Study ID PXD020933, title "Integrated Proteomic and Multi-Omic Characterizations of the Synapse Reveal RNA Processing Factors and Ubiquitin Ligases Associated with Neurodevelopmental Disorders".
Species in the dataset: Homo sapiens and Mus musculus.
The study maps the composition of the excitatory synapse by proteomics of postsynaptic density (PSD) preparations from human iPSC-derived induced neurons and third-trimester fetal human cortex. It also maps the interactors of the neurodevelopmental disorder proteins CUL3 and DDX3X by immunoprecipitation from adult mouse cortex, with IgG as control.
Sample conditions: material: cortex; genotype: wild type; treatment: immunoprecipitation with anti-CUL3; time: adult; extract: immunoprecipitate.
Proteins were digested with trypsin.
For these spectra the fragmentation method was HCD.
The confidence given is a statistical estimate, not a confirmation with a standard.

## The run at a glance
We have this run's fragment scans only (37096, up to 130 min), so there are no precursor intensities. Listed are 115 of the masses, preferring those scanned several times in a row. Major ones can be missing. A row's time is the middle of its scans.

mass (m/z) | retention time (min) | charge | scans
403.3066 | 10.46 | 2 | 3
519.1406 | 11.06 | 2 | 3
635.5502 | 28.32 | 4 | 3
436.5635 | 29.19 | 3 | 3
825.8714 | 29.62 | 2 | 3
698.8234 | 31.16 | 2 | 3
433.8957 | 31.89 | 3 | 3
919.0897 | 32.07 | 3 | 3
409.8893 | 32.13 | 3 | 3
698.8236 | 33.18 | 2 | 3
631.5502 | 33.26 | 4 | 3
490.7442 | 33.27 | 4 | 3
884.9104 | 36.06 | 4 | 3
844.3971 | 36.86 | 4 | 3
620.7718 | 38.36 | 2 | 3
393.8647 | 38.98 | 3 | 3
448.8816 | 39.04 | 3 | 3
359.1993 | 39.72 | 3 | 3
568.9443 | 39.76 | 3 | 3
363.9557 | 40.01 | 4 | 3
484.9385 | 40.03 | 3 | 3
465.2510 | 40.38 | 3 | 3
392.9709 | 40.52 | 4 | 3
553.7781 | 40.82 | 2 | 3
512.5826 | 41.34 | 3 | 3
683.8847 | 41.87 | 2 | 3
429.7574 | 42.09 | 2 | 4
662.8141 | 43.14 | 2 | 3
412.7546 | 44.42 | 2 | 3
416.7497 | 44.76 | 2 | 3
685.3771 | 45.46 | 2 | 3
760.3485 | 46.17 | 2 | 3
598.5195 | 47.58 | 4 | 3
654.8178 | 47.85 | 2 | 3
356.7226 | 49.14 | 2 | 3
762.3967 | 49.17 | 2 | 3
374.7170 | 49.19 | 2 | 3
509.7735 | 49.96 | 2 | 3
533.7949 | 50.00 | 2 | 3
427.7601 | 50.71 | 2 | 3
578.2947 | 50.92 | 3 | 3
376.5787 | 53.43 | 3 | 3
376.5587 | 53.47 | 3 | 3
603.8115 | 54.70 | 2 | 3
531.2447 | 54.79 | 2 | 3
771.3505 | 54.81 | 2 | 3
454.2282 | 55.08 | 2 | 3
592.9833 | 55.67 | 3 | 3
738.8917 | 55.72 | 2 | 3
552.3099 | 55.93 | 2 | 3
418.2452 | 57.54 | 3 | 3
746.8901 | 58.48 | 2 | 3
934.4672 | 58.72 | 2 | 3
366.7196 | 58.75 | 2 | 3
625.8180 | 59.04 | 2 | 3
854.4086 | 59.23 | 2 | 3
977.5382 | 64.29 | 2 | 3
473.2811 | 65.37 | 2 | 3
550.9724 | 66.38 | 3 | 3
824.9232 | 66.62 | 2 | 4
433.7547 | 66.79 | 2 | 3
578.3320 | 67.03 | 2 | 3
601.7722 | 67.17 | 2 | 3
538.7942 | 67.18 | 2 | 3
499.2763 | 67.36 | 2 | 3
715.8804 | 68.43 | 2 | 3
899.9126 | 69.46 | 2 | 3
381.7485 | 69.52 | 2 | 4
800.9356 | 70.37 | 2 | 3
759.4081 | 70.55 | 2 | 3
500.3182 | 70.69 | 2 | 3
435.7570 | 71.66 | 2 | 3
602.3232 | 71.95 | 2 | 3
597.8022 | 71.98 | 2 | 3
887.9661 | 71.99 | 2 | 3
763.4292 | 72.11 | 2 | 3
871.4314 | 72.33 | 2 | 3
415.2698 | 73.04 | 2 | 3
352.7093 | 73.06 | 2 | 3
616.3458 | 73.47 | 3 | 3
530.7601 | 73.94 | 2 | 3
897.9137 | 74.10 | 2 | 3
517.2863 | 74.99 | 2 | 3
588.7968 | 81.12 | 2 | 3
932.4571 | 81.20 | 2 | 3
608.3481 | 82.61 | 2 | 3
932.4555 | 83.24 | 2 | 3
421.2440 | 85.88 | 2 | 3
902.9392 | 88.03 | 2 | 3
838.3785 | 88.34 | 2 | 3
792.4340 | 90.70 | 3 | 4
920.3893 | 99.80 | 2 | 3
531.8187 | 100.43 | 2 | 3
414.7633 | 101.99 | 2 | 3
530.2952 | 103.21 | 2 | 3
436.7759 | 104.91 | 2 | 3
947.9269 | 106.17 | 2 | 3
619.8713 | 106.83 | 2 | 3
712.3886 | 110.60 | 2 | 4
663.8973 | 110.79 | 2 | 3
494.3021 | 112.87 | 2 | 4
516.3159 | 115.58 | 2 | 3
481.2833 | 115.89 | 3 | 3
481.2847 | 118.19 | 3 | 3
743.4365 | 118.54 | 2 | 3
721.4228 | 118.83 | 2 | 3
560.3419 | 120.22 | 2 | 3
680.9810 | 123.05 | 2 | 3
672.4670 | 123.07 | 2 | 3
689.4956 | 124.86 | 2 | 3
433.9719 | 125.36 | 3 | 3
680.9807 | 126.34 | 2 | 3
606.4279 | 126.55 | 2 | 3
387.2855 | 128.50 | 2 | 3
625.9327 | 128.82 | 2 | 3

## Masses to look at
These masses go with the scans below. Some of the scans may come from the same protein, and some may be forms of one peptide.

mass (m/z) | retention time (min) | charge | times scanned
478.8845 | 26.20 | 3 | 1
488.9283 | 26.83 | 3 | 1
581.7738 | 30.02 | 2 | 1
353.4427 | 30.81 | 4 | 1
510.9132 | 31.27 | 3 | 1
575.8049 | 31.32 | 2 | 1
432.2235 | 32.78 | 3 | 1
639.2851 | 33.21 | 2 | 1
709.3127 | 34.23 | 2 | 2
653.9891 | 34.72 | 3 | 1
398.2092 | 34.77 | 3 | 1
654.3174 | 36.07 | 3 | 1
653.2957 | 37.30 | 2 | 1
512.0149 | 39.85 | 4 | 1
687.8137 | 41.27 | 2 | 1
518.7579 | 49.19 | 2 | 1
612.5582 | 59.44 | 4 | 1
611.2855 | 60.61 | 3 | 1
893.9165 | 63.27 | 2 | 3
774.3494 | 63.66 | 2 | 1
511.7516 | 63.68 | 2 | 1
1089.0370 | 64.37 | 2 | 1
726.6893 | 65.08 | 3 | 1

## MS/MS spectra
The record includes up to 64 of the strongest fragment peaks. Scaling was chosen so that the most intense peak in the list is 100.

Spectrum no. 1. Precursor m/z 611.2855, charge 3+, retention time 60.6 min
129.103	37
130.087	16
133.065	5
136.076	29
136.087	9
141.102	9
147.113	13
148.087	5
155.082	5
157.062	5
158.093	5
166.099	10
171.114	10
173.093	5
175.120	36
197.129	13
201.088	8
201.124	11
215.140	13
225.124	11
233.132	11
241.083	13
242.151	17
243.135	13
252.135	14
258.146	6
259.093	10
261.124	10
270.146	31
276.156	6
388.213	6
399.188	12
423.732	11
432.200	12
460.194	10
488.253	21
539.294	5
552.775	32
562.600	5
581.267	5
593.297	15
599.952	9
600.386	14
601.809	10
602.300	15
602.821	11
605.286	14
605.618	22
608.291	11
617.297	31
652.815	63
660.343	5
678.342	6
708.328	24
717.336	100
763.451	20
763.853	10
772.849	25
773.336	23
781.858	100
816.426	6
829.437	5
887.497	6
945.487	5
Match: [+27.9949]-QLEEAEEEATRANASR - 0.90
Protein: Myosin-10 (Myh10, Q61879)
Annotation:
129.103	37	none
130.087	16	none
133.065	5	none
136.076	29	none
136.087	9	none
141.102	9	none
147.113	13	none
148.087	5	none
155.082	5	internal-AT-H2O
157.062	5	b1
158.093	5	y1-NH3
166.099	10	none
171.114	10	none
173.093	5	internal-AT
175.120	36	y1
197.129	13	none
201.088	8	internal-EA
201.124	11	none
215.140	13	internal-LE-CO
225.124	11	internal-LE-H2O
233.132	11	none
241.083	13	internal-EE-H2O
242.151	17	a2
243.135	13	internal-LE
252.135	14	b2-H2O
258.146	6	none
259.093	10	internal-EE
261.124	10	none
270.146	31	b2
276.156	6	none
388.213	6	y7(2+)
399.188	12	b3
423.732	11	y8(2+)
432.200	12	none
460.194	10	none
488.253	21	y9(2+)
539.294	5	none
552.775	32	y10(2+)
562.600	5	none
581.267	5	none
593.297	15	none
599.952	9	none
600.386	14	none
601.809	10	none
602.300	15	none
602.821	11	none
605.286	14	p-H2O(3+)
605.618	22	p-NH3(3+)
608.291	11	y11-H2O(2+)
617.297	31	y11(2+)
652.815	63	y12(2+)
660.343	5	none
678.342	6	none
708.328	24	y13-H2O(2+)
717.336	100	y13(2+)
763.451	20	none
763.853	10	none
772.849	25	y14-H2O(2+)
773.336	23	none
781.858	100	y14(2+)
816.426	6	none
829.437	5	y8-NH3
887.497	6	none
945.487	5	none

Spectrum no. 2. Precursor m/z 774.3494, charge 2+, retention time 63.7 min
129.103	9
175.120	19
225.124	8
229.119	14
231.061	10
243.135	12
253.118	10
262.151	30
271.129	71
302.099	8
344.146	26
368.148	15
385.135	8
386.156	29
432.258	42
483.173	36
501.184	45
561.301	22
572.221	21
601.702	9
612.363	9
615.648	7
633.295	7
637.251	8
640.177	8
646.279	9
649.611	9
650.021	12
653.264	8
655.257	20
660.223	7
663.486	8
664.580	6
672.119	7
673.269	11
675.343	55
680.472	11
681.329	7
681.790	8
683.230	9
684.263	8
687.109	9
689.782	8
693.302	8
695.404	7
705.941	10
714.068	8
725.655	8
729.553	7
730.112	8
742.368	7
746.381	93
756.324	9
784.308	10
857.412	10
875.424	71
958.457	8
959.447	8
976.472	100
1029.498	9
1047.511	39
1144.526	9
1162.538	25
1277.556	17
Match: [+27.9949]-ELDDATEANEGLSR - 0.85; or anything else - 0.15
Protein: Myosin-10 (Myh10, Q61879)
Annotation:
129.103	9	none
175.120	19	y1
225.124	8	none
229.119	14	internal-LD
231.061	10	internal-DD
243.135	12	a2
253.118	10	b2-H2O
262.151	30	y2
271.129	71	b2
302.099	8	internal-DDA
344.146	26	internal-LDD
368.148	15	b3-H2O
385.135	8	none
386.156	29	b3
432.258	42	y4
483.173	36	b4-H2O
501.184	45	b4
561.301	22	y5
572.221	21	b5
601.702	9	none
612.363	9	none
615.648	7	none
633.295	7	none
637.251	8	none
640.177	8	none
646.279	9	none
649.611	9	none
650.021	12	none
653.264	8	none
655.257	20	b6-H2O
660.223	7	none
663.486	8	none
664.580	6	none
672.119	7	none
673.269	11	b6
675.343	55	y6
680.472	11	none
681.329	7	none
681.790	8	none
683.230	9	none
684.263	8	none
687.109	9	none
689.782	8	none
693.302	8	none
695.404	7	none
705.941	10	none
714.068	8	none
725.655	8	none
729.553	7	none
730.112	8	none
742.368	7	none
746.381	93	y7
756.324	9	none
784.308	10	b7-H2O
857.412	10	y8-H2O
875.424	71	y8
958.457	8	y9-H2O
959.447	8	y9-NH3
976.472	100	y9
1029.498	9	y10-H2O
1047.511	39	y10
1144.526	9	y11-H2O
1162.538	25	y11
1277.556	17	y12

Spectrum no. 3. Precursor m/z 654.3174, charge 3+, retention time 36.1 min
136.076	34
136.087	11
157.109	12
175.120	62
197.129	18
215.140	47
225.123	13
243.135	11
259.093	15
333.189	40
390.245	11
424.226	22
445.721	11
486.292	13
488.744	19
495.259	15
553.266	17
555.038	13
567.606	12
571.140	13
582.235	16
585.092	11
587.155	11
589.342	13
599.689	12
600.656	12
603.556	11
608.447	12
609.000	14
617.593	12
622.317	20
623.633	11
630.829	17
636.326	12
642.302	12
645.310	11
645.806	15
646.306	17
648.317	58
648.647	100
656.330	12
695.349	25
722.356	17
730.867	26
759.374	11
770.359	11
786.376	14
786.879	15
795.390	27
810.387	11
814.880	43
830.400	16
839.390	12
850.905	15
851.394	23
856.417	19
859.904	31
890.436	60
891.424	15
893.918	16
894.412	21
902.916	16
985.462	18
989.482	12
Match: RQLEEAEEEATRAN[+0.9840]ASR - 0.90
Protein: Myosin-10 (Myh10, Q61879)
Annotation:
136.076	34	none
136.087	11	none
157.109	12	y1-H2O
175.120	62	y1
197.129	18	none
215.140	47	none
225.123	13	none
243.135	11	none
259.093	15	none
333.189	40	y3
390.245	11	none
424.226	22	y8(2+)
445.721	11	none
486.292	13	none
488.744	19	y9(2+)
495.259	15	none
553.266	17	y10(2+)
555.038	13	none
567.606	12	none
571.140	13	none
582.235	16	none
585.092	11	none
587.155	11	none
589.342	13	none
599.689	12	none
600.656	12	none
603.556	11	none
608.447	12	none
609.000	14	none
617.593	12	none
622.317	20	none
623.633	11	none
630.829	17	none
636.326	12	none
642.302	12	none
645.310	11	none
645.806	15	none
646.306	17	none
648.317	58	p-H2O(3+)
648.647	100	p-NH3(3+)
656.330	12	b5
695.349	25	none
722.356	17	none
730.867	26	none
759.374	11	y7-NH3
770.359	11	none
786.376	14	none
786.879	15	none
795.390	27	none
810.387	11	none
814.880	43	b14(2+)
830.400	16	none
839.390	12	b7-NH3
850.905	15	none
851.394	23	none
856.417	19	b7
859.904	31	none
890.436	60	none
891.424	15	none
893.918	16	b16(2+)
894.412	21	y16-NH3(2+)
902.916	16	y16(2+)
985.462	18	b8
989.482	12	none

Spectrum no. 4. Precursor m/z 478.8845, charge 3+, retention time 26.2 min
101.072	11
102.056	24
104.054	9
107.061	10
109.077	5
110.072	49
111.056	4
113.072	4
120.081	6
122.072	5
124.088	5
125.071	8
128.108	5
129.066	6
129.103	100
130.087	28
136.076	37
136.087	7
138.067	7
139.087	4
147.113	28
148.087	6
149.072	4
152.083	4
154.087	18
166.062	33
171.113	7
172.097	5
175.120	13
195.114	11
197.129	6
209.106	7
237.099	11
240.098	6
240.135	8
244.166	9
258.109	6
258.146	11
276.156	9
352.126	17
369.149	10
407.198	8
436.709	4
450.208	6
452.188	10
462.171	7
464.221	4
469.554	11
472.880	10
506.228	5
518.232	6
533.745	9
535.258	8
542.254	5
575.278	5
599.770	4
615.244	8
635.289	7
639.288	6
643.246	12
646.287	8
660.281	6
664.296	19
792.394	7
Match: [+27.9949]-HADQYKEQMEK - 0.90
Protein: Myosin-10 (Myh10, Q61879)
Annotation:
101.072	11	imm(Q)
102.056	24	imm(E)
104.054	9	imm(M)
107.061	10	none
109.077	5	none
110.072	49	imm(H)
111.056	4	none
113.072	4	none
120.081	6	none
122.072	5	none
124.088	5	none
125.071	8	none
128.108	5	none
129.066	6	none
129.103	100	y1-H2O
130.087	28	y1-NH3
136.076	37	imm(Y)
136.087	7	none
138.067	7	a1
139.087	4	none
147.113	28	y1
148.087	6	none
149.072	4	none
152.083	4	none
154.087	18	none
166.062	33	b1
171.113	7	none
172.097	5	none
175.120	13	none
195.114	11	none
197.129	6	none
209.106	7	a2
237.099	11	b2
240.098	6	internal-EQ-H2O
240.135	8	none
244.166	9	none
258.109	6	internal-EQ
258.146	11	y2-H2O
276.156	9	y2
352.126	17	b3
369.149	10	none
407.198	8	y3
436.709	4	none
450.208	6	none
452.188	10	none
462.171	7	b4-H2O
464.221	4	none
469.554	11	none
472.880	10	p-H2O(3+)
506.228	5	none
518.232	6	y4-NH3
533.745	9	y8-NH3(2+)
535.258	8	y4
542.254	5	none
575.278	5	none
599.770	4	y9(2+)
615.244	8	none
635.289	7	y10(2+)
639.288	6	none
643.246	12	b5
646.287	8	y5-H2O
660.281	6	none
664.296	19	y5
792.394	7	y6

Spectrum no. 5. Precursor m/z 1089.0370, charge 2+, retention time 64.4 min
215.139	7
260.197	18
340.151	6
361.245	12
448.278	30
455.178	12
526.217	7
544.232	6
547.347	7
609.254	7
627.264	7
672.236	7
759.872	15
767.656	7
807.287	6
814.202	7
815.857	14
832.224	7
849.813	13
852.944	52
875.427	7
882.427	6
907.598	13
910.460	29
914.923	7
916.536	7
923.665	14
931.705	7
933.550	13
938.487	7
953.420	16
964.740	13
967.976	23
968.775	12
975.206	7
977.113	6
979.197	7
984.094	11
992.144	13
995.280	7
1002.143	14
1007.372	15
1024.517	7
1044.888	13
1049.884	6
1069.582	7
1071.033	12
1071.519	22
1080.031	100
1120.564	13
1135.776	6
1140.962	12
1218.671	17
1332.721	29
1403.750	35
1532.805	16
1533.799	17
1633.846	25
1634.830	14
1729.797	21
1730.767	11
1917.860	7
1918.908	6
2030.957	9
Match: ELDDATEANEGLSREVSTLK - 0.99
Protein: Myosin-10 (Myh10, Q61879)
Annotation:
215.139	7	a2
260.197	18	y2
340.151	6	b3-H2O
361.245	12	y3
448.278	30	y4
455.178	12	b4-H2O
526.217	7	b5-H2O
544.232	6	b5
547.347	7	y5
609.254	7	none
627.264	7	b6-H2O
672.236	7	none
759.872	15	none
767.656	7	none
807.287	6	none
814.202	7	none
815.857	14	b15(2+)
832.224	7	none
849.813	13	none
852.944	52	y16(2+)
875.427	7	none
882.427	6	none
907.598	13	none
910.460	29	y17(2+)
914.923	7	none
916.536	7	none
923.665	14	none
931.705	7	none
933.550	13	none
938.487	7	none
953.420	16	none
964.740	13	none
967.976	23	y18(2+)
968.775	12	none
975.206	7	none
977.113	6	none
979.197	7	none
984.094	11	none
992.144	13	none
995.280	7	none
1002.143	14	none
1007.372	15	none
1024.517	7	y19(2+)
1044.888	13	none
1049.884	6	none
1069.582	7	none
1071.033	12	none
1071.519	22	none
1080.031	100	p-H2O(2+)
1120.564	13	none
1135.776	6	none
1140.962	12	none
1218.671	17	y11
1332.721	29	y12
1403.750	35	y13
1532.805	16	y14
1533.799	17	y14 iso1
1633.846	25	y15
1634.830	14	none
1729.797	21	b16
1730.767	11	none
1917.860	7	b18
1918.908	6	none
2030.957	9	b19

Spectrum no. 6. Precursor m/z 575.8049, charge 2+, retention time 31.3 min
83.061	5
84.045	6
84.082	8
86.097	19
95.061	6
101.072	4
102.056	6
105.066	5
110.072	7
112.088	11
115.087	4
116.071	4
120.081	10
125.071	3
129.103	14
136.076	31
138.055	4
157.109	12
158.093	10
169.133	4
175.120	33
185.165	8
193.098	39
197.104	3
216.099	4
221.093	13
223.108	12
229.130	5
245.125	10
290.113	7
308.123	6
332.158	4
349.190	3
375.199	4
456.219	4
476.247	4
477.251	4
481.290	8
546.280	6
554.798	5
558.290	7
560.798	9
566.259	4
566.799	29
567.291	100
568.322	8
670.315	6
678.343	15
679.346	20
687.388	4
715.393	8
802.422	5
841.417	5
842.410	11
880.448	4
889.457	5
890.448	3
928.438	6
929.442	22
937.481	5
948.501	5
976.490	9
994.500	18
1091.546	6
Match: RGGPISFSSSR - 0.99
Protein: Myosin-10 (Myh10, Q61879)
Annotation:
83.061	5	none
84.045	6	none
84.082	8	none
86.097	19	imm(L/I)
95.061	6	none
101.072	4	none
102.056	6	none
105.066	5	none
110.072	7	none
112.088	11	imm(R-NH3)
115.087	4	none
116.071	4	none
120.081	10	imm(F)
125.071	3	none
129.103	14	none
136.076	31	none
138.055	4	none
157.109	12	y1-H2O
158.093	10	y1-NH3
169.133	4	none
175.120	33	y1
185.165	8	none
193.098	39	none
197.104	3	b2-NH3
216.099	4	none
221.093	13	none
223.108	12	none
229.130	5	none
245.125	10	y2-NH3
290.113	7	none
308.123	6	none
332.158	4	y3-NH3
349.190	3	b7-H2O(2+)
375.199	4	none
456.219	4	none
476.247	4	none
477.251	4	none
481.290	8	b5
546.280	6	none
554.798	5	none
558.290	7	none
560.798	9	none
566.259	4	y5-NH3
566.799	29	p-H2O(2+)
567.291	100	p-NH3(2+)
568.322	8	b6
670.315	6	y6
678.343	15	none
679.346	20	none
687.388	4	none
715.393	8	b7
802.422	5	b8
841.417	5	none
842.410	11	none
880.448	4	y8
889.457	5	b9
890.448	3	none
928.438	6	none
929.442	22	none
937.481	5	y9
948.501	5	none
976.490	9	b10
994.500	18	y10
1091.546	6	none

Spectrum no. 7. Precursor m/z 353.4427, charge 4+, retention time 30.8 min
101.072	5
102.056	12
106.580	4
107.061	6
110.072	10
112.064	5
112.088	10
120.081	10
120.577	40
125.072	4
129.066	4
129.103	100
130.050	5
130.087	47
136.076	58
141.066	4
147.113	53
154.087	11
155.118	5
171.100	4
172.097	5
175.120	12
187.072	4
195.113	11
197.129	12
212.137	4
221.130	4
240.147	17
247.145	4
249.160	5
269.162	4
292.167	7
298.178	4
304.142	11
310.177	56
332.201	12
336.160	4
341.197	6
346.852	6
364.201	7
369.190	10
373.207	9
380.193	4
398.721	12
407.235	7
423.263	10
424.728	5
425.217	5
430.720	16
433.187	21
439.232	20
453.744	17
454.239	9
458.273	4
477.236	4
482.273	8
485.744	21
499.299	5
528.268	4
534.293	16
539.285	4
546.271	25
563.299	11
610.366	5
Match: RM[+15.9949]ELKADQLYK - 0.99
Protein: Pyruvate dehydrogenase E1 component subunit alpha, somatic form, mitochondrial (Pdha1, P35486) (or a close relative)
Annotation:
101.072	5	imm(Q)
102.056	12	imm(E)
106.580	4	none
107.061	6	none
110.072	10	none
112.064	5	none
112.088	10	imm(R-NH3)
120.081	10	none
120.577	40	none
125.072	4	none
129.066	4	none
129.103	100	y1-H2O
130.050	5	none
130.087	47	y1-NH3
136.076	58	imm(Y)
141.066	4	none
147.113	53	y1
154.087	11	none
155.118	5	none
171.100	4	none
172.097	5	none
175.120	12	none
187.072	4	internal-AD
195.113	11	none
197.129	12	none
212.137	4	y3(2+)
221.130	4	none
240.147	17	b2-CH4SO
247.145	4	none
249.160	5	none
269.162	4	none
292.167	7	y2-H2O
298.178	4	none
304.142	11	b2
310.177	56	y2
332.201	12	none
336.160	4	none
341.197	6	none
346.852	6	none
364.201	7	b6-H2O(2+)
369.190	10	b3-CH4SO
373.207	9	b6(2+)
380.193	4	none
398.721	12	none
407.235	7	none
423.263	10	y3
424.728	5	y7-NH3(2+)
425.217	5	none
430.720	16	b7(2+)
433.187	21	b3
439.232	20	none
453.744	17	none
454.239	9	none
458.273	4	none
477.236	4	none
482.273	8	b4-CH4SO
485.744	21	b8-H2O(2+)
499.299	5	none
528.268	4	b4-H2O
534.293	16	y4-NH3
539.285	4	none
546.271	25	b4
563.299	11	none
610.366	5	b5-CH4SO

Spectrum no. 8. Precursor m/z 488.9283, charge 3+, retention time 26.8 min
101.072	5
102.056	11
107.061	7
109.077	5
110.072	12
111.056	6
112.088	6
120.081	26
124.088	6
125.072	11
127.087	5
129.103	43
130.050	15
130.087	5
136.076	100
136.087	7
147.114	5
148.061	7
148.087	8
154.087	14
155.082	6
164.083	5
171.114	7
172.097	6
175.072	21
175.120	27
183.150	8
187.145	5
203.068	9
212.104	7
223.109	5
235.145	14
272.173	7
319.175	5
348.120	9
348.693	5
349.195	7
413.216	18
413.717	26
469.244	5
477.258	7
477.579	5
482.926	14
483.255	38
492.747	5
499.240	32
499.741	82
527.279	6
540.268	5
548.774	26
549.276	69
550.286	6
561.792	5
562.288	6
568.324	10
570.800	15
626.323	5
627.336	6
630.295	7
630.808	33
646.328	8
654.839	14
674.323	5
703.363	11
Match: RGGPISFSSSR[+14.0157]SGR - 0.35; or anything else - 0.65
Protein: Myosin-10 (Myh10, Q61879), if the peptide is right
Annotation:
101.072	5	none
102.056	11	none
107.061	7	none
109.077	5	none
110.072	12	none
111.056	6	none
112.088	6	imm(R-NH3)
120.081	26	imm(F)
124.088	6	none
125.072	11	none
127.087	5	none
129.103	43	none
130.050	15	none
130.087	5	none
136.076	100	none
136.087	7	none
147.114	5	none
148.061	7	none
148.087	8	none
154.087	14	none
155.082	6	none
164.083	5	none
171.114	7	none
172.097	6	none
175.072	21	none
175.120	27	y1
183.150	8	none
187.145	5	none
203.068	9	none
212.104	7	none
223.109	5	none
235.145	14	none
272.173	7	none
319.175	5	y3
348.120	9	none
348.693	5	none
349.195	7	b7-H2O(2+)
413.216	18	none
413.717	26	none
469.244	5	none
477.258	7	none
477.579	5	none
482.926	14	p-H2O(3+)
483.255	38	p-NH3(3+)
492.747	5	y9(2+)
499.240	32	none
499.741	82	none
527.279	6	none
540.268	5	none
548.774	26	none
549.276	69	none
550.286	6	none
561.792	5	none
562.288	6	none
568.324	10	b6
570.800	15	none
626.323	5	y12(2+)
627.336	6	none
630.295	7	none
630.808	33	none
646.328	8	y6-NH3
654.839	14	y13(2+)
674.323	5	none
703.363	11	none

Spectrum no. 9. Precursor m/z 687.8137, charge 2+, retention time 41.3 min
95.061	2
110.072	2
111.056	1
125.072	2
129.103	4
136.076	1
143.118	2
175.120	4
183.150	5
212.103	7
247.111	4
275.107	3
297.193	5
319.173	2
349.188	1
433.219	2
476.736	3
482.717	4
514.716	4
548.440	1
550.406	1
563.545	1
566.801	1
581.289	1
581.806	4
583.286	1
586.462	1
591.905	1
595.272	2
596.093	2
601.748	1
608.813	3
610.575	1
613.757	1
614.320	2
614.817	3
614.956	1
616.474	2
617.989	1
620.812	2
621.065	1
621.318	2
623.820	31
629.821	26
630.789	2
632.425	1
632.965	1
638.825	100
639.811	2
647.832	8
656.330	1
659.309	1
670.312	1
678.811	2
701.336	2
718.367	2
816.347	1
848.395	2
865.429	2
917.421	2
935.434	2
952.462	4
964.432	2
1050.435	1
Match: GGPISFSSS[+79.9663]RSGR - 0.35; or GGPISFSS[+79.9663]SRSGR - 0.30; or GGPISFS[+79.9663]SSRSGR - 0.25
The fragments leave the site open.
Protein: Myosin-10 (Myh10, Q61879)
Annotation under the best match:
95.061	2	none
110.072	2	none
111.056	1	none
125.072	2	none
129.103	4	none
136.076	1	none
143.118	2	none
175.120	4	y1
183.150	5	none
212.103	7	b3
247.111	4	none
275.107	3	none
297.193	5	none
319.173	2	y3
349.188	1	none
433.219	2	y8-H3PO4(2+)
476.736	3	y9-H3PO4(2+)
482.717	4	none
514.716	4	none
548.440	1	none
550.406	1	none
563.545	1	none
566.801	1	none
581.289	1	none
581.806	4	y11-H3PO4(2+)
583.286	1	none
586.462	1	none
591.905	1	none
595.272	2	none
596.093	2	none
601.748	1	none
608.813	3	none
610.575	1	none
613.757	1	none
614.320	2	none
614.817	3	none
614.956	1	none
616.474	2	none
617.989	1	none
620.812	2	none
621.065	1	none
621.318	2	none
623.820	31	none
629.821	26	none
630.789	2	y11(2+)
632.425	1	none
632.965	1	none
638.825	100	p-H3PO4(2+)
639.811	2	none
647.832	8	none
656.330	1	none
659.309	1	y12(2+)
670.312	1	none
678.811	2	p-H2O(2+)
701.336	2	none
718.367	2	y7-H3PO4
816.347	1	y7
848.395	2	none
865.429	2	y8-H3PO4
917.421	2	none
935.434	2	none
952.462	4	y9-H3PO4
964.432	2	none
1050.435	1	y9

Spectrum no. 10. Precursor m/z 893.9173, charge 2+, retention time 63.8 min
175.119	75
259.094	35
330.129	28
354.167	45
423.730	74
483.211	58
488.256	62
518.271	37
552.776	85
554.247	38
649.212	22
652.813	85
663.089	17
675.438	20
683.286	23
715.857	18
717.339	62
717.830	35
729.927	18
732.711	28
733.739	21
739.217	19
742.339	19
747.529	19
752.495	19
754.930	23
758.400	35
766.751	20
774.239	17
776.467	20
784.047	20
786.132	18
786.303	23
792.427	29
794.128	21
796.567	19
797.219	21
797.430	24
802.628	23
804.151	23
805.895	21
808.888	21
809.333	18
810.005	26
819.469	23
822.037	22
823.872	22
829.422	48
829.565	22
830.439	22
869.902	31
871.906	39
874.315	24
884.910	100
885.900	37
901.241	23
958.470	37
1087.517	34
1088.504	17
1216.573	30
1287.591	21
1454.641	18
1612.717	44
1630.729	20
Compared with scan 1, this peptide measures about 45.01 Da lighter. Shared peaks include scan 1's y1, y8(2+), y9(2+), y10(2+), y12(2+) and y13(2+). Moved by the same mass: that scan's b3 to 354.167.
Match: [-17.0265]-QLEEAEEEATRANASR - 0.99
Protein: Myosin-10 (Myh10, Q61879)
Annotation:
175.119	75	y1
259.094	35	internal-EE
330.129	28	internal-EEA
354.167	45	b3
423.730	74	y8(2+)
483.211	58	b4
488.256	62	y9(2+)
518.271	37	y5
552.776	85	y10(2+)
554.247	38	b5
649.212	22	none
652.813	85	y12(2+)
663.089	17	none
675.438	20	none
683.286	23	b6
715.857	18	none
717.339	62	y13(2+)
717.830	35	none
729.927	18	none
732.711	28	none
733.739	21	none
739.217	19	none
742.339	19	none
747.529	19	none
752.495	19	none
754.930	23	none
758.400	35	y7-NH3
766.751	20	none
774.239	17	none
776.467	20	none
784.047	20	none
786.132	18	none
786.303	23	none
792.427	29	none
794.128	21	none
796.567	19	none
797.219	21	none
797.430	24	none
802.628	23	none
804.151	23	none
805.895	21	none
808.888	21	none
809.333	18	none
810.005	26	none
819.469	23	none
822.037	22	none
823.872	22	none
829.422	48	y8-NH3
829.565	22	none
830.439	22	none
869.902	31	none
871.906	39	none
874.315	24	none
884.910	100	p-H2O(2+)
885.900	37	none
901.241	23	none
958.470	37	y9-NH3
1087.517	34	y10-NH3
1088.504	17	none
1216.573	30	y11-NH3
1287.591	21	y12-NH3
1454.641	18	b13
1612.717	44	b15
1630.729	20	none

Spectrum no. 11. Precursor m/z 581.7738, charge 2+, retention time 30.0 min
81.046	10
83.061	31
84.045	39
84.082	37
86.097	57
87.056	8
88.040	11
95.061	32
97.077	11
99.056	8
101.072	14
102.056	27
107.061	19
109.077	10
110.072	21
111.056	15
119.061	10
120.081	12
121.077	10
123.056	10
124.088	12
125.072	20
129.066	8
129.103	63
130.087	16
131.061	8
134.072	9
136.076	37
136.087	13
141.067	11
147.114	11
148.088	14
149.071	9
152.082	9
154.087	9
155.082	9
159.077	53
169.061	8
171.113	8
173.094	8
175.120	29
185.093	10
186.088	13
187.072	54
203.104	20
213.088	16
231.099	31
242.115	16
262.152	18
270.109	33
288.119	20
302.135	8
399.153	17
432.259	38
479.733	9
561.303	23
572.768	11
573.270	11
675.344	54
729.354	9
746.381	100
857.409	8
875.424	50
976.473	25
Relative to scan 2, the neutral mass is about 385.15 Da lighter. Shared peaks include that scan's y1, y2, y4, y5, y6, y7, y8 and y9. Shifted by that mass: scan 2's b5 to 187.072 (b2 here), b6 to 288.119 (b3 here).
Match: DATEANEGLSR - 0.99
Protein: Myosin-10 (Myh10, Q61879)
Annotation:
81.046	10	none
83.061	31	none
84.045	39	imm(E-H2O)
84.082	37	none
86.097	57	imm(L/I)
87.056	8	imm(N)
88.040	11	a1
95.061	32	none
97.077	11	none
99.056	8	none
101.072	14	none
102.056	27	imm(E)
107.061	19	none
109.077	10	none
110.072	21	none
111.056	15	none
119.061	10	none
120.081	12	none
121.077	10	none
123.056	10	none
124.088	12	none
125.072	20	none
129.066	8	none
129.103	63	none
130.087	16	none
131.061	8	none
134.072	9	none
136.076	37	none
136.087	13	none
141.067	11	none
147.114	11	none
148.088	14	none
149.071	9	none
152.082	9	none
154.087	9	none
155.082	9	internal-AT-H2O
159.077	53	a2
169.061	8	b2-H2O
171.113	8	internal-GL
173.094	8	internal-AT
175.120	29	y1
185.093	10	none
186.088	13	internal-AN
187.072	54	b2
203.104	20	internal-TE-CO
213.088	16	internal-TE-H2O
231.099	31	internal-TE
242.115	16	none
262.152	18	y2
270.109	33	b3-H2O
288.119	20	b3
302.135	8	internal-ATE
399.153	17	b4-H2O
432.259	38	y4
479.733	9	y9-H2O(2+)
561.303	23	y5
572.768	11	p-H2O(2+)
573.270	11	p-H2O(2+) iso1
675.344	54	y6
729.354	9	y7-NH3
746.381	100	y7
857.409	8	y8-H2O
875.424	50	y8
976.473	25	y9

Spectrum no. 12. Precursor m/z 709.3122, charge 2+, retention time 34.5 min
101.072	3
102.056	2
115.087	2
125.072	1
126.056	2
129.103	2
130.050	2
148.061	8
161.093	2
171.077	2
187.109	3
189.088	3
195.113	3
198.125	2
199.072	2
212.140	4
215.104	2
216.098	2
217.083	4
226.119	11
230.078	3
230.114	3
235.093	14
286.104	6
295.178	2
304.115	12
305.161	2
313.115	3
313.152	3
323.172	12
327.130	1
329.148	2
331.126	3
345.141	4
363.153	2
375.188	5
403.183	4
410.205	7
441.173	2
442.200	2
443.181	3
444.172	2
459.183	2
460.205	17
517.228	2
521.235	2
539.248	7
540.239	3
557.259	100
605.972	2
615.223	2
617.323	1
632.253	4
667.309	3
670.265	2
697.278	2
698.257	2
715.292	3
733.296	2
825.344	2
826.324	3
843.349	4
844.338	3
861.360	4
Match: TSDVNDTQPPQSE - 0.99
Protein: Myosin-10 (Myh10, Q61879)
Annotation:
101.072	3	imm(Q)
102.056	2	imm(E)
115.087	2	none
125.072	1	none
126.056	2	none
129.103	2	none
130.050	2	y1-H2O
148.061	8	y1
161.093	2	a2
171.077	2	b2-H2O
187.109	3	internal-DV-CO
189.088	3	b2
195.113	3	internal-PP
198.125	2	internal-QP-CO
199.072	2	none
212.140	4	none
215.104	2	internal-DV
216.098	2	internal-QS
217.083	4	y2-H2O
226.119	11	internal-QP
230.078	3	internal-ND
230.114	3	internal-TQ
235.093	14	y2
286.104	6	b3-H2O
295.178	2	none
304.115	12	b3
305.161	2	none
313.115	3	internal-NDT-H2O
313.152	3	internal-PQS
323.172	12	internal-QPP
327.130	1	none
329.148	2	internal-DVN
331.126	3	internal-NDT
345.141	4	y3-H2O
363.153	2	y3
375.188	5	a4
403.183	4	b4
410.205	7	internal-PPQS
441.173	2	none
442.200	2	none
443.181	3	y4-NH3
444.172	2	internal-DVND
459.183	2	internal-NDTQ
460.205	17	y4
517.228	2	b5
521.235	2	none
539.248	7	y5-H2O
540.239	3	none
557.259	100	y5
605.972	2	none
615.223	2	b6-NH3
617.323	1	none
632.253	4	b6
667.309	3	y6-H2O
670.265	2	none
697.278	2	none
698.257	2	none
715.292	3	b7-H2O
733.296	2	b7
825.344	2	none
826.324	3	none
843.349	4	b8-H2O
844.338	3	b8-NH3
861.360	4	b8

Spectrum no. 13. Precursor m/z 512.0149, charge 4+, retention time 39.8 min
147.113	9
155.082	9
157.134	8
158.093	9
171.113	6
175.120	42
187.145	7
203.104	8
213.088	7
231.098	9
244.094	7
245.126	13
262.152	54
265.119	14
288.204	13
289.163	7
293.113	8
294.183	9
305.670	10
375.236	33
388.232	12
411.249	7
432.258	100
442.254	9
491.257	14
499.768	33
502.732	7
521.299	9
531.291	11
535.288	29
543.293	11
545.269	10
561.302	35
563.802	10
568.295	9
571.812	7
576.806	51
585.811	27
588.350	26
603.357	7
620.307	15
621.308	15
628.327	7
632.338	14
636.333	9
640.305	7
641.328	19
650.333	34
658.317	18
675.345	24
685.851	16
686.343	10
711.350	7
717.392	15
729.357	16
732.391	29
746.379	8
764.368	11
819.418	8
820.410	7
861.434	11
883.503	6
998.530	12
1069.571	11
Compared with scan 11, the neutral mass is about 882.50 Da heavier. Shared peaks include scan 11's y1, y2, y4, y5, y6 and y7. Shifted by that mass: scan 11's b2 to 1069.571 (b9 here).
Match: KLQRELDDATEANEGLSR - 0.99
Protein: Myosin-10 (Myh10, Q61879)
Annotation:
147.113	9	none
155.082	9	none
157.134	8	none
158.093	9	y1-NH3
171.113	6	internal-GL
175.120	42	y1
187.145	7	none
203.104	8	internal-TE-CO
213.088	7	internal-TE-H2O
231.098	9	internal-TE
244.094	7	internal-NE
245.126	13	y2-NH3
262.152	54	y2
265.119	14	none
288.204	13	none
289.163	7	none
293.113	8	none
294.183	9	none
305.670	10	none
375.236	33	y3
388.232	12	none
411.249	7	none
432.258	100	y4
442.254	9	b7(2+)
491.257	14	b8-NH3(2+)
499.768	33	b8(2+)
502.732	7	none
521.299	9	none
531.291	11	none
535.288	29	b9(2+)
543.293	11	y5-H2O
545.269	10	none
561.302	35	y5
563.802	10	none
568.295	9	none
571.812	7	none
576.806	51	b10-H2O(2+)
585.811	27	b10(2+)
588.350	26	none
603.357	7	none
620.307	15	none
621.308	15	none
628.327	7	none
632.338	14	none
636.333	9	none
640.305	7	none
641.328	19	b11-H2O(2+)
650.333	34	b11(2+)
658.317	18	y6-NH3
675.345	24	y6
685.851	16	b12(2+)
686.343	10	none
711.350	7	none
717.392	15	none
729.357	16	y7-NH3
732.391	29	none
746.379	8	y7
764.368	11	none
819.418	8	none
820.410	7	none
861.434	11	none
883.503	6	b7
998.530	12	b8
1069.571	11	b9

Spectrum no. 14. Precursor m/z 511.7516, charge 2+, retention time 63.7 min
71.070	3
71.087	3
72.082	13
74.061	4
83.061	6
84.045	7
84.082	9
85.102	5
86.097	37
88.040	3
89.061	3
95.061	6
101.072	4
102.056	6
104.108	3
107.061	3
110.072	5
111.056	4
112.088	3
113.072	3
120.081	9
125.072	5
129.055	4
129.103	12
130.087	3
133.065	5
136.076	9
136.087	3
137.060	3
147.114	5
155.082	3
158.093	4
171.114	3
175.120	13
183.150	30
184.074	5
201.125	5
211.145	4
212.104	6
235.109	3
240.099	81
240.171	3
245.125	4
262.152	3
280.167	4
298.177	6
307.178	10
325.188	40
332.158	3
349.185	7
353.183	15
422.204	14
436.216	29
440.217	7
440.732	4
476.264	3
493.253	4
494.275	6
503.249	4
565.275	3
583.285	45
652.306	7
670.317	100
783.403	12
Relative to scan 6, the neutral mass is about 128.11 Da lighter. The peaks in common include that scan's y1 and y6. Shifted by that mass: that scan's b5 to 353.183 (b4 here), b6 to 440.217 (b5 here).
Match: [+27.9949]-GGPISFSSSR - 0.90
Protein: Myosin-10 (Myh10, Q61879)
Annotation:
71.070	3	none
71.087	3	none
72.082	13	none
74.061	4	none
83.061	6	none
84.045	7	none
84.082	9	none
85.102	5	none
86.097	37	imm(L/I)
88.040	3	none
89.061	3	none
95.061	6	none
101.072	4	none
102.056	6	none
104.108	3	none
107.061	3	none
110.072	5	none
111.056	4	none
112.088	3	imm(R-NH3)
113.072	3	none
120.081	9	imm(F)
125.072	5	none
129.055	4	none
129.103	12	none
130.087	3	none
133.065	5	none
136.076	9	none
136.087	3	none
137.060	3	none
147.114	5	none
155.082	3	internal-GP
158.093	4	y1-NH3
171.114	3	none
175.120	13	y1
183.150	30	internal-PI-CO
184.074	5	none
201.125	5	internal-IS
211.145	4	internal-PI
212.104	6	a3
235.109	3	internal-SF
240.099	81	b3
240.171	3	none
245.125	4	y2-NH3
262.152	3	y2
280.167	4	internal-PIS-H2O
298.177	6	internal-PIS
307.178	10	none
325.188	40	a4
332.158	3	y3-NH3
349.185	7	y3
353.183	15	b4
422.204	14	b5-H2O
436.216	29	y4
440.217	7	b5
440.732	4	y8(2+)
476.264	3	none
493.253	4	none
494.275	6	none
503.249	4	none
565.275	3	y5-H2O
583.285	45	y5
652.306	7	y6-H2O
670.317	100	y6
783.403	12	y7

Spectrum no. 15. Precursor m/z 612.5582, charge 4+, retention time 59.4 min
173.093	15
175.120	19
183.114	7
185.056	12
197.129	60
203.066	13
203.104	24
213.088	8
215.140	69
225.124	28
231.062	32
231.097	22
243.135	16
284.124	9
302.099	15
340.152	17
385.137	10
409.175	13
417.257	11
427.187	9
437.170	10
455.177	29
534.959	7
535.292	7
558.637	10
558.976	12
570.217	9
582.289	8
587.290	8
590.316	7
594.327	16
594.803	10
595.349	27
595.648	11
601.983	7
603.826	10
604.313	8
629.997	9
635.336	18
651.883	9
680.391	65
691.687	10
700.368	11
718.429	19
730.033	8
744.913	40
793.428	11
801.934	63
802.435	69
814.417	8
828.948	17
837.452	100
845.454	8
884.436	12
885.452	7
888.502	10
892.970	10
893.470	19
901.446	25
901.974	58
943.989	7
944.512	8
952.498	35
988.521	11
Match: ELDDATEANEGLSREVSTLKNR - 0.99
Protein: Myosin-10 (Myh10, Q61879)
Annotation:
173.093	15	internal-AT
175.120	19	y1
183.114	7	none
185.056	12	none
197.129	60	none
203.066	13	internal-DD-CO
203.104	24	internal-TE-CO
213.088	8	internal-TE-H2O
215.140	69	a2
225.124	28	b2-H2O
231.062	32	internal-DD
231.097	22	internal-TE
243.135	16	b2
284.124	9	none
302.099	15	internal-DDA
340.152	17	b3-H2O
385.137	10	none
409.175	13	none
417.257	11	y3
427.187	9	none
437.170	10	none
455.177	29	b4-H2O
534.959	7	y14(3+)
535.292	7	y14(3+) iso1
558.637	10	y15(3+)
558.976	12	y15(3+) iso1
570.217	9	none
582.289	8	none
587.290	8	none
590.316	7	none
594.327	16	none
594.803	10	none
595.349	27	none
595.648	11	none
601.983	7	none
603.826	10	none
604.313	8	none
629.997	9	none
635.336	18	y17(3+)
651.883	9	y11(2+)
680.391	65	y12(2+)
691.687	10	none
700.368	11	none
718.429	19	y6
730.033	8	none
744.913	40	y13(2+)
793.428	11	y14-NH3(2+)
801.934	63	y14(2+)
802.435	69	y14(2+) iso1
814.417	8	none
828.948	17	y15-NH3(2+)
837.452	100	y15(2+)
845.454	8	none
884.436	12	none
885.452	7	none
888.502	10	none
892.970	10	y16-H2O(2+)
893.470	19	y16-H2O(2+) iso1
901.446	25	none
901.974	58	y16(2+)
943.989	7	y17-NH3(2+)
944.512	8	none
952.498	35	y17(2+)
988.521	11	none

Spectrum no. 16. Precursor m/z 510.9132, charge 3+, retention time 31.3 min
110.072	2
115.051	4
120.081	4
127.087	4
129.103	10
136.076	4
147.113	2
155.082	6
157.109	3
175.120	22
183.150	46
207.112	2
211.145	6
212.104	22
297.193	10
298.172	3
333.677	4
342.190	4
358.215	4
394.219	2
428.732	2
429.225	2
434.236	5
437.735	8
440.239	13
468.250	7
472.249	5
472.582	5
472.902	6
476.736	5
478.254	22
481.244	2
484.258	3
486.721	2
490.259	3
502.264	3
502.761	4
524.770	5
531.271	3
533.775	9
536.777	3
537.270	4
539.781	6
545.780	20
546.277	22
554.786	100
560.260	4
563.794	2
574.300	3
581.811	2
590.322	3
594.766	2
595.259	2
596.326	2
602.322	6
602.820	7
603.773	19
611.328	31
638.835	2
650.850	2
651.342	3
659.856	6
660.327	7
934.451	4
Match: GGPISFSSSRS[+79.9663]GRR - 0.35; or GGPISFSS[+79.9663]SRSGRR - 0.30; or GGPISFSSS[+79.9663]RSGRR - 0.20
The fragments leave the site open.
Protein: Myosin-10 (Myh10, Q61879)
Annotation under the best match:
110.072	2	none
115.051	4	b2
120.081	4	imm(F)
127.087	4	internal-GP-CO
129.103	10	none
136.076	4	none
147.113	2	none
155.082	6	internal-GP
157.109	3	y1-H2O
175.120	22	y1
183.150	46	internal-PI-CO
207.112	2	none
211.145	6	internal-PI
212.104	22	b3
297.193	10	none
298.172	3	none
333.677	4	none
342.190	4	none
358.215	4	none
394.219	2	y7-H3PO4(2+)
428.732	2	none
429.225	2	none
434.236	5	none
437.735	8	y8-H3PO4(2+)
440.239	13	none
468.250	7	none
472.249	5	none
472.582	5	none
472.902	6	none
476.736	5	none
478.254	22	p-H3PO4(3+)
481.244	2	none
484.258	3	none
486.721	2	y8(2+)
490.259	3	none
502.264	3	none
502.761	4	none
524.770	5	none
531.271	3	none
533.775	9	none
536.777	3	none
537.270	4	none
539.781	6	none
545.780	20	none
546.277	22	none
554.786	100	y10-H3PO4(2+)
560.260	4	y9(2+)
563.794	2	none
574.300	3	none
581.811	2	none
590.322	3	none
594.766	2	y10-H2O(2+)
595.259	2	y10-NH3(2+)
596.326	2	none
602.322	6	none
602.820	7	none
603.773	19	y10(2+)
611.328	31	y11-H3PO4(2+)
638.835	2	none
650.850	2	none
651.342	3	none
659.856	6	y12-H3PO4(2+)
660.327	7	none
934.451	4	none

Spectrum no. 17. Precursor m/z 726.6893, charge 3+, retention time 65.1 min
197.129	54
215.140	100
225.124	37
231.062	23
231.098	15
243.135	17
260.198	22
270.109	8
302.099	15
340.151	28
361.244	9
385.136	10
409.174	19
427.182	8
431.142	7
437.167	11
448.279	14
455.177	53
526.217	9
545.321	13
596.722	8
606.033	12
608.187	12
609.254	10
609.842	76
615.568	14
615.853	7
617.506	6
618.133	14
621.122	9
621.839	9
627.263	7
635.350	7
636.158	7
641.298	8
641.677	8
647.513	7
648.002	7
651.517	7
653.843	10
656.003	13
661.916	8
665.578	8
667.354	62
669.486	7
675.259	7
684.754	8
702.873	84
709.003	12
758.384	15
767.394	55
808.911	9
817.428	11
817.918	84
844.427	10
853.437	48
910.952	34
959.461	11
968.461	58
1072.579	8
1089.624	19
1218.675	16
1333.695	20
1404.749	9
Relative to scan 5, this peptide measures about 0.99 Da heavier. Shared peaks include scan 5's y2, y3, y4 and y11. Shifted by that mass, divided by the ion's charge: that scan's y12 to 1333.695, y13 to 1404.749, y16(2+) to 853.437, y17(2+) to 910.952, y18(2+) to 968.461.
Match: ELDDATEAN[+0.9840]EGLSREVSTLK - 0.99
Protein: Myosin-10 (Myh10, Q61879)
Annotation:
197.129	54	none
215.140	100	a2
225.124	37	b2-H2O
231.062	23	internal-DD
231.098	15	internal-TE
243.135	17	b2
260.198	22	y2
270.109	8	none
302.099	15	internal-DDA
340.151	28	b3-H2O
361.244	9	y3
385.136	10	none
409.174	19	none
427.182	8	none
431.142	7	none
437.167	11	none
448.279	14	y4
455.177	53	b4-H2O
526.217	9	b5-H2O
545.321	13	y10(2+)
596.722	8	none
606.033	12	none
608.187	12	none
609.254	10	none
609.842	76	y11(2+)
615.568	14	none
615.853	7	none
617.506	6	none
618.133	14	none
621.122	9	none
621.839	9	none
627.263	7	b6-H2O
635.350	7	none
636.158	7	none
641.298	8	none
641.677	8	none
647.513	7	none
648.002	7	none
651.517	7	none
653.843	10	none
656.003	13	none
661.916	8	none
665.578	8	none
667.354	62	y12(2+)
669.486	7	none
675.259	7	none
684.754	8	none
702.873	84	y13(2+)
709.003	12	none
758.384	15	y14-H2O(2+)
767.394	55	y14(2+)
808.911	9	y15-H2O(2+)
817.428	11	none
817.918	84	y15(2+)
844.427	10	y16-H2O(2+)
853.437	48	y16(2+)
910.952	34	y17(2+)
959.461	11	y18-H2O(2+)
968.461	58	y18(2+)
1072.579	8	none
1089.624	19	y10
1218.675	16	y11
1333.695	20	y12
1404.749	9	y13

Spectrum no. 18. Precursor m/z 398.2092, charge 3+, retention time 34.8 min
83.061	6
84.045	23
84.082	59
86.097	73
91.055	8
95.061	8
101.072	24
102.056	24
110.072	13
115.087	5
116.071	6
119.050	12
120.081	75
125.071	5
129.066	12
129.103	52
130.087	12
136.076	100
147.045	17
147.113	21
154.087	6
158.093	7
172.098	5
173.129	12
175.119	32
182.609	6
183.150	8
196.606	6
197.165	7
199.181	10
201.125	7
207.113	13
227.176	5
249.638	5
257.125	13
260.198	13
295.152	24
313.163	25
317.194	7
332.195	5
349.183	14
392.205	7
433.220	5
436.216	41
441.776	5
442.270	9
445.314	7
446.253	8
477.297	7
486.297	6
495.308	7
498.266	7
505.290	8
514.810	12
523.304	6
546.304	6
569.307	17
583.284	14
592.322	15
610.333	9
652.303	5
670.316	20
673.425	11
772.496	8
Relative to scan 6, this peptide measures about 42.01 Da heavier. The peaks in common include scan 6's y1 and y6. Moved by the same mass: scan 6's b5 to 523.304, b6 to 610.333.
Match: [+42.0106]-RGGPISFSSSR - 0.80; or anything else - 0.20
Protein: Myosin-10 (Myh10, Q61879), if the peptide is right
Annotation:
83.061	6	none
84.045	23	none
84.082	59	none
86.097	73	imm(L/I)
91.055	8	none
95.061	8	none
101.072	24	none
102.056	24	none
110.072	13	none
115.087	5	none
116.071	6	none
119.050	12	none
120.081	75	imm(F)
125.071	5	none
129.066	12	none
129.103	52	none
130.087	12	none
136.076	100	none
147.045	17	none
147.113	21	none
154.087	6	none
158.093	7	y1-NH3
172.098	5	none
173.129	12	none
175.119	32	y1
182.609	6	none
183.150	8	none
196.606	6	b4-H2O(2+)
197.165	7	none
199.181	10	none
201.125	7	none
207.113	13	none
227.176	5	none
249.638	5	none
257.125	13	none
260.198	13	none
295.152	24	b3-H2O
313.163	25	b3
317.194	7	none
332.195	5	none
349.183	14	y3
392.205	7	y7(2+)
433.220	5	none
436.216	41	y4
441.776	5	none
442.270	9	none
445.314	7	none
446.253	8	none
477.297	7	none
486.297	6	none
495.308	7	a5
498.266	7	none
505.290	8	b5-H2O
514.810	12	none
523.304	6	b5
546.304	6	none
569.307	17	none
583.284	14	y5
592.322	15	b6-H2O
610.333	9	b6
652.303	5	y6-H2O
670.316	20	y6
673.425	11	none
772.496	8	none

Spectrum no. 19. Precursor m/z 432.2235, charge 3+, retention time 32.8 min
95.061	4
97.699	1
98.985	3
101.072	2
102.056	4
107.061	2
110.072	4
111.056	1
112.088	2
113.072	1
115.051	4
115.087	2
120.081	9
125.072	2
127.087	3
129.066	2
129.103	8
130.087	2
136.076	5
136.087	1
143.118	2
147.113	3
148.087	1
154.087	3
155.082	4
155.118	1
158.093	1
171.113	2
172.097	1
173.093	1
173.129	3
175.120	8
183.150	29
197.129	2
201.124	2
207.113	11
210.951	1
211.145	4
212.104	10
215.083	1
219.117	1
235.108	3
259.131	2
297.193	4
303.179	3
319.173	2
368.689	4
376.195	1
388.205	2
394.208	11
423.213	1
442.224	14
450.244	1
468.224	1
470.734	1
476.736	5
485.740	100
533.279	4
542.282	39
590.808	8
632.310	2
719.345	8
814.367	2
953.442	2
Match: GGPISFSSSRSGR - 0.99
Protein: Myosin-10 (Myh10, Q61879)
Annotation:
95.061	4	none
97.699	1	none
98.985	3	none
101.072	2	none
102.056	4	none
107.061	2	none
110.072	4	none
111.056	1	none
112.088	2	imm(R-NH3)
113.072	1	none
115.051	4	b2
115.087	2	none
120.081	9	imm(F)
125.072	2	none
127.087	3	internal-GP-CO
129.066	2	none
129.103	8	none
130.087	2	none
136.076	5	none
136.087	1	none
143.118	2	none
147.113	3	none
148.087	1	none
154.087	3	none
155.082	4	internal-GP
155.118	1	none
158.093	1	y1-NH3
171.113	2	none
172.097	1	none
173.093	1	none
173.129	3	internal-IS-CO
175.120	8	y1
183.150	29	internal-PI-CO
197.129	2	none
201.124	2	internal-IS
207.113	11	internal-SF-CO
210.951	1	none
211.145	4	internal-PI
212.104	10	b3
215.083	1	none
219.117	1	none
235.108	3	internal-SF
259.131	2	none
297.193	4	none
303.179	3	none
319.173	2	y3
368.689	4	y7(2+)
376.195	1	none
388.205	2	none
394.208	11	b5-H2O
423.213	1	none
442.224	14	y8(2+)
450.244	1	none
468.224	1	none
470.734	1	none
476.736	5	y9-H2O(2+)
485.740	100	y9(2+)
533.279	4	y10-H2O(2+)
542.282	39	y10(2+)
590.808	8	y11(2+)
632.310	2	y6-NH3
719.345	8	y7-NH3
814.367	2	none
953.442	2	y9-NH3

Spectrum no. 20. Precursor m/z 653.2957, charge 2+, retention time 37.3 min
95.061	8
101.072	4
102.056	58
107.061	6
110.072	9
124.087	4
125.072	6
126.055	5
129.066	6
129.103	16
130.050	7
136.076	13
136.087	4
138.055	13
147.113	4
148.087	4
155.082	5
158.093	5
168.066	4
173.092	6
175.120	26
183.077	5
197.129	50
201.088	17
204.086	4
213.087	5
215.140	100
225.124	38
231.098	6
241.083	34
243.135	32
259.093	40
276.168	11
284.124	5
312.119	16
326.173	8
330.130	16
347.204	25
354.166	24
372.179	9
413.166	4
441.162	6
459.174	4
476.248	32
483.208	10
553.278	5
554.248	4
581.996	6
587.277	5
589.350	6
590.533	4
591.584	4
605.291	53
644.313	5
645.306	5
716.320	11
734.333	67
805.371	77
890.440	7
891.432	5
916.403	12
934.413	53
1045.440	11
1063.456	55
Match: Q[+0.9840]LEEAEEEATR - 0.99
Protein: Myosin-10 (Myh10, Q61879)
Annotation:
95.061	8	none
101.072	4	none
102.056	58	a1
107.061	6	none
110.072	9	none
124.087	4	none
125.072	6	none
126.055	5	none
129.066	6	none
129.103	16	none
130.050	7	none
136.076	13	none
136.087	4	none
138.055	13	none
147.113	4	none
148.087	4	none
155.082	5	internal-AT-H2O
158.093	5	y1-NH3
168.066	4	none
173.092	6	internal-AT
175.120	26	y1
183.077	5	internal-EA-H2O
197.129	50	none
201.088	17	internal-EA
204.086	4	none
213.087	5	none
215.140	100	a2
225.124	38	b2-H2O
231.098	6	internal-EE-CO
241.083	34	internal-EE-H2O
243.135	32	b2
259.093	40	internal-EE
276.168	11	y2
284.124	5	none
312.119	16	internal-EEA-H2O
326.173	8	none
330.130	16	internal-EEA
347.204	25	y3
354.166	24	b3-H2O
372.179	9	b3
413.166	4	none
441.162	6	none
459.174	4	internal-EEAE
476.248	32	y4
483.208	10	b4-H2O
553.278	5	none
554.248	4	b5-H2O
581.996	6	none
587.277	5	y5-H2O
589.350	6	none
590.533	4	none
591.584	4	none
605.291	53	y5
644.313	5	none
645.306	5	none
716.320	11	y6-H2O
734.333	67	y6
805.371	77	y7
890.440	7	none
891.432	5	none
916.403	12	y8-H2O
934.413	53	y8
1045.440	11	y9-H2O
1063.456	55	y9

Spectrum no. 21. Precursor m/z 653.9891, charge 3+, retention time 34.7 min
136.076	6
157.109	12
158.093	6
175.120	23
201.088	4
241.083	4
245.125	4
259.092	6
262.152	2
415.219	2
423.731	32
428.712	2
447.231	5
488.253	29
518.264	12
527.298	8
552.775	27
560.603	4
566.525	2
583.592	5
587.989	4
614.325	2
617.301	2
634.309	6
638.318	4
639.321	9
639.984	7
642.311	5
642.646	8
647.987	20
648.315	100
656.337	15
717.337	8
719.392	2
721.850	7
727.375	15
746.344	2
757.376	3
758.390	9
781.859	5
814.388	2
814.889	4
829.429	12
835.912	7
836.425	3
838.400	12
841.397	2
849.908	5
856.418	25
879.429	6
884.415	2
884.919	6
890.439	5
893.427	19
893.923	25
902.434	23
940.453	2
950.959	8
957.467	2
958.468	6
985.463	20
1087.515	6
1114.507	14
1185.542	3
Compared with scan 3, this peptide measures about 0.98 Da lighter. The peaks in common include scan 3's b5, b7, b8 and y1. Moved by the same mass, divided by the ion's charge: that scan's b14(2+) to 814.388, b16(2+) to 893.427, y8(2+) to 423.731, y9(2+) to 488.253, y10(2+) to 552.775.
Match: RQLEEAEEEATRANASR - 0.99
Protein: Myosin-10 (Myh10, Q61879)
Annotation:
136.076	6	none
157.109	12	y1-H2O
158.093	6	y1-NH3
175.120	23	y1
201.088	4	internal-EA
241.083	4	internal-EE-H2O
245.125	4	y2-NH3
259.092	6	internal-EE
262.152	2	y2
415.219	2	y8-NH3(2+)
423.731	32	y8(2+)
428.712	2	b7(2+)
447.231	5	y4
488.253	29	y9(2+)
518.264	12	y5
527.298	8	b4
552.775	27	y10(2+)
560.603	4	none
566.525	2	none
583.592	5	none
587.989	4	none
614.325	2	none
617.301	2	y11(2+)
634.309	6	none
638.318	4	none
639.321	9	none
639.984	7	none
642.311	5	none
642.646	8	none
647.987	20	p-H2O(3+)
648.315	100	p-NH3(3+)
656.337	15	b5
717.337	8	y13(2+)
719.392	2	none
721.850	7	b12(2+)
727.375	15	b6
746.344	2	none
757.376	3	none
758.390	9	y7-NH3
781.859	5	y14(2+)
814.388	2	b14(2+)
814.889	4	b14(2+) iso1
829.429	12	y8-NH3
835.912	7	none
836.425	3	none
838.400	12	y15(2+)
841.397	2	b15-NH3(2+)
849.908	5	b15(2+)
856.418	25	b7
879.429	6	none
884.415	2	b16-H2O(2+)
884.919	6	b16-NH3(2+)
890.439	5	none
893.427	19	b16(2+)
893.923	25	y16-NH3(2+)
902.434	23	y16(2+)
940.453	2	none
950.959	8	none
957.467	2	a8
958.468	6	y9-NH3
985.463	20	b8
1087.515	6	y10-NH3
1114.507	14	b9
1185.542	3	b10

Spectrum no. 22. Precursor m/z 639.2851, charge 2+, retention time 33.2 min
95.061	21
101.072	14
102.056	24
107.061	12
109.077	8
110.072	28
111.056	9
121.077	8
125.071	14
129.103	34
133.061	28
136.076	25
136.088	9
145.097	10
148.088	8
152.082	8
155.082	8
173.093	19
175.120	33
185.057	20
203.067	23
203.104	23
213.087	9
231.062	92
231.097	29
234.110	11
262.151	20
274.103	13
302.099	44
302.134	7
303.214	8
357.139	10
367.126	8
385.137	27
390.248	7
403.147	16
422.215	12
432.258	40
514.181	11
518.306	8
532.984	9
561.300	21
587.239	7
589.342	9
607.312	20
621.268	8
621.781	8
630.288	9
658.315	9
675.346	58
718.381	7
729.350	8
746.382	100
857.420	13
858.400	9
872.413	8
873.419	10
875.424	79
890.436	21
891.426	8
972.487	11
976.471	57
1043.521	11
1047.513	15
Against scan 11, this peptide measures about 115.02 Da heavier. The peaks in common include scan 11's y1, y2, y4, y5, y6, y7, y8 and y9. Shifted by that mass: that scan's b2 to 302.099 (b3 here), b3 to 403.147 (b4 here).
Match: DDATEANEGLSR - 0.99
Protein: Myosin-10 (Myh10, Q61879)
Annotation:
95.061	21	none
101.072	14	none
102.056	24	imm(E)
107.061	12	none
109.077	8	none
110.072	28	none
111.056	9	none
121.077	8	none
125.071	14	none
129.103	34	none
133.061	28	none
136.076	25	none
136.088	9	none
145.097	10	internal-AT-CO
148.088	8	none
152.082	8	none
155.082	8	internal-AT-H2O
173.093	19	internal-AT
175.120	33	y1
185.057	20	none
203.067	23	a2
203.104	23	internal-TE-CO
213.087	9	internal-TE-H2O
231.062	92	b2
231.097	29	internal-TE
234.110	11	none
262.151	20	y2
274.103	13	a3
302.099	44	b3
302.134	7	internal-ATE
303.214	8	none
357.139	10	none
367.126	8	none
385.137	27	b4-H2O
390.248	7	none
403.147	16	b4
422.215	12	none
432.258	40	y4
514.181	11	b5-H2O
518.306	8	none
532.984	9	none
561.300	21	y5
587.239	7	none
589.342	9	none
607.312	20	none
621.268	8	none
621.781	8	none
630.288	9	none
658.315	9	y6-NH3
675.346	58	y6
718.381	7	none
729.350	8	y7-NH3
746.382	100	y7
857.420	13	y8-H2O
858.400	9	y8-NH3
872.413	8	none
873.419	10	none
875.424	79	y8
890.436	21	none
891.426	8	none
972.487	11	none
976.471	57	y9
1043.521	11	none
1047.513	15	y10

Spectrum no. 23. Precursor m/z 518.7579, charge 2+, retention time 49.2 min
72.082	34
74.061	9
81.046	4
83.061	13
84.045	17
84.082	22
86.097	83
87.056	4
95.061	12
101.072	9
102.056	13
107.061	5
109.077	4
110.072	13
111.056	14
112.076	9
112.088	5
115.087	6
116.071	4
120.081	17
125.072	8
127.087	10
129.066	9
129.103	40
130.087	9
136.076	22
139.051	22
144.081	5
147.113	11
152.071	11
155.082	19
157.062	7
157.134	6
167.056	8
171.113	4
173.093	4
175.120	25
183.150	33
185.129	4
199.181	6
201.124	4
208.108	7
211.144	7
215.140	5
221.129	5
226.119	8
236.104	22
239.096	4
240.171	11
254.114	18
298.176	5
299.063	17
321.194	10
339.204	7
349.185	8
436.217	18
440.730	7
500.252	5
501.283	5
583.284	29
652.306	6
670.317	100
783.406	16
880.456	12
Relative to scan 14, this peptide measures about 14.01 Da heavier. The peaks in common include that scan's y1, y3, y4, y5, y6, y7 and y8(2+). Moved by the same mass: that scan's b3 to 254.114.
Match: [+42.0106]-GGPISFSSSR - 0.85; or anything else - 0.15
Protein: Myosin-10 (Myh10, Q61879)
Annotation:
72.082	34	none
74.061	9	none
81.046	4	none
83.061	13	none
84.045	17	none
84.082	22	none
86.097	83	imm(L/I)
87.056	4	none
95.061	12	none
101.072	9	none
102.056	13	none
107.061	5	none
109.077	4	none
110.072	13	none
111.056	14	none
112.076	9	none
112.088	5	imm(R-NH3)
115.087	6	none
116.071	4	none
120.081	17	imm(F)
125.072	8	none
127.087	10	internal-GP-CO
129.066	9	a2
129.103	40	none
130.087	9	none
136.076	22	none
139.051	22	b2-H2O
144.081	5	none
147.113	11	none
152.071	11	none
155.082	19	internal-GP
157.062	7	b2
157.134	6	none
167.056	8	none
171.113	4	none
173.093	4	none
175.120	25	y1
183.150	33	internal-PI-CO
185.129	4	none
199.181	6	none
201.124	4	internal-IS
208.108	7	none
211.144	7	internal-PI
215.140	5	none
221.129	5	none
226.119	8	a3
236.104	22	b3-H2O
239.096	4	none
240.171	11	none
254.114	18	b3
298.176	5	internal-PIS
299.063	17	none
321.194	10	none
339.204	7	none
349.185	8	y3
436.217	18	y4
440.730	7	y8(2+)
500.252	5	none
501.283	5	none
583.284	29	y5
652.306	6	y6-H2O
670.317	100	y6
783.406	16	y7
880.456	12	y8

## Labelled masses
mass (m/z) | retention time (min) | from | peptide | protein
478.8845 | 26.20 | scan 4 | [+27.9949]-HADQYKEQMEK | Myh10
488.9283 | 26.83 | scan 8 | RGGPISFSSSR[+14.0157]SGR (only a guess) | Myh10, if the peptide is right
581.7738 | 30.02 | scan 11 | DATEANEGLSR | Myh10
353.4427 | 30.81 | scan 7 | RM[+15.9949]ELKADQLYK | Pdha1 (or a close relative)
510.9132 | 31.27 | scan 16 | GGPISFSSSRS[+79.9663]GRR (site uncertain) | Myh10
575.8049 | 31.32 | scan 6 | RGGPISFSSSR | Myh10
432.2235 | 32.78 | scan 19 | GGPISFSSSRSGR | Myh10
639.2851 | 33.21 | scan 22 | DDATEANEGLSR | Myh10
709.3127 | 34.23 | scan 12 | TSDVNDTQPPQSE | Myh10
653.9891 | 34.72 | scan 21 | RQLEEAEEEATRANASR | Myh10
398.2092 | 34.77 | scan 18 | [+42.0106]-RGGPISFSSSR (uncertain) | Myh10, if the peptide is right
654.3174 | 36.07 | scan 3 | RQLEEAEEEATRAN[+0.9840]ASR | Myh10
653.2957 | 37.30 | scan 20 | Q[+0.9840]LEEAEEEATR | Myh10
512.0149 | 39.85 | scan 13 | KLQRELDDATEANEGLSR | Myh10
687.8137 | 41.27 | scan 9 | GGPISFSSS[+79.9663]RSGR (site uncertain) | Myh10
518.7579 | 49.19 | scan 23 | [+42.0106]-GGPISFSSSR | Myh10
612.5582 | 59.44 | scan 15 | ELDDATEANEGLSREVSTLKNR | Myh10
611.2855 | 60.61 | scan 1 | [+27.9949]-QLEEAEEEATRANASR | Myh10
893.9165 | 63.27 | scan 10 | [-17.0265]-QLEEAEEEATRANASR | Myh10
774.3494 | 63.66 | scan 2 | [+27.9949]-ELDDATEANEGLSR | Myh10
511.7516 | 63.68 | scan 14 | [+27.9949]-GGPISFSSSR | Myh10
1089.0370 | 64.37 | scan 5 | ELDDATEANEGLSREVSTLK | Myh10
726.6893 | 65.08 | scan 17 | ELDDATEAN[+0.9840]EGLSREVSTLK | Myh10

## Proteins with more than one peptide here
- Scans 1, 2, 3, 4, 5, 6, 9, 10, 11, 12, 13, 14, 15, 16, 17, 19, 20, 21, 22 and 23: 15 peptides of Myosin-10 (Myh10, Q61879). These scans cover residues 1864-1874, 1884-1900, 1902-1927, 1930-1944 and 1964-1976 of its 1976 residues. Scans 8 and 18 may belong here too.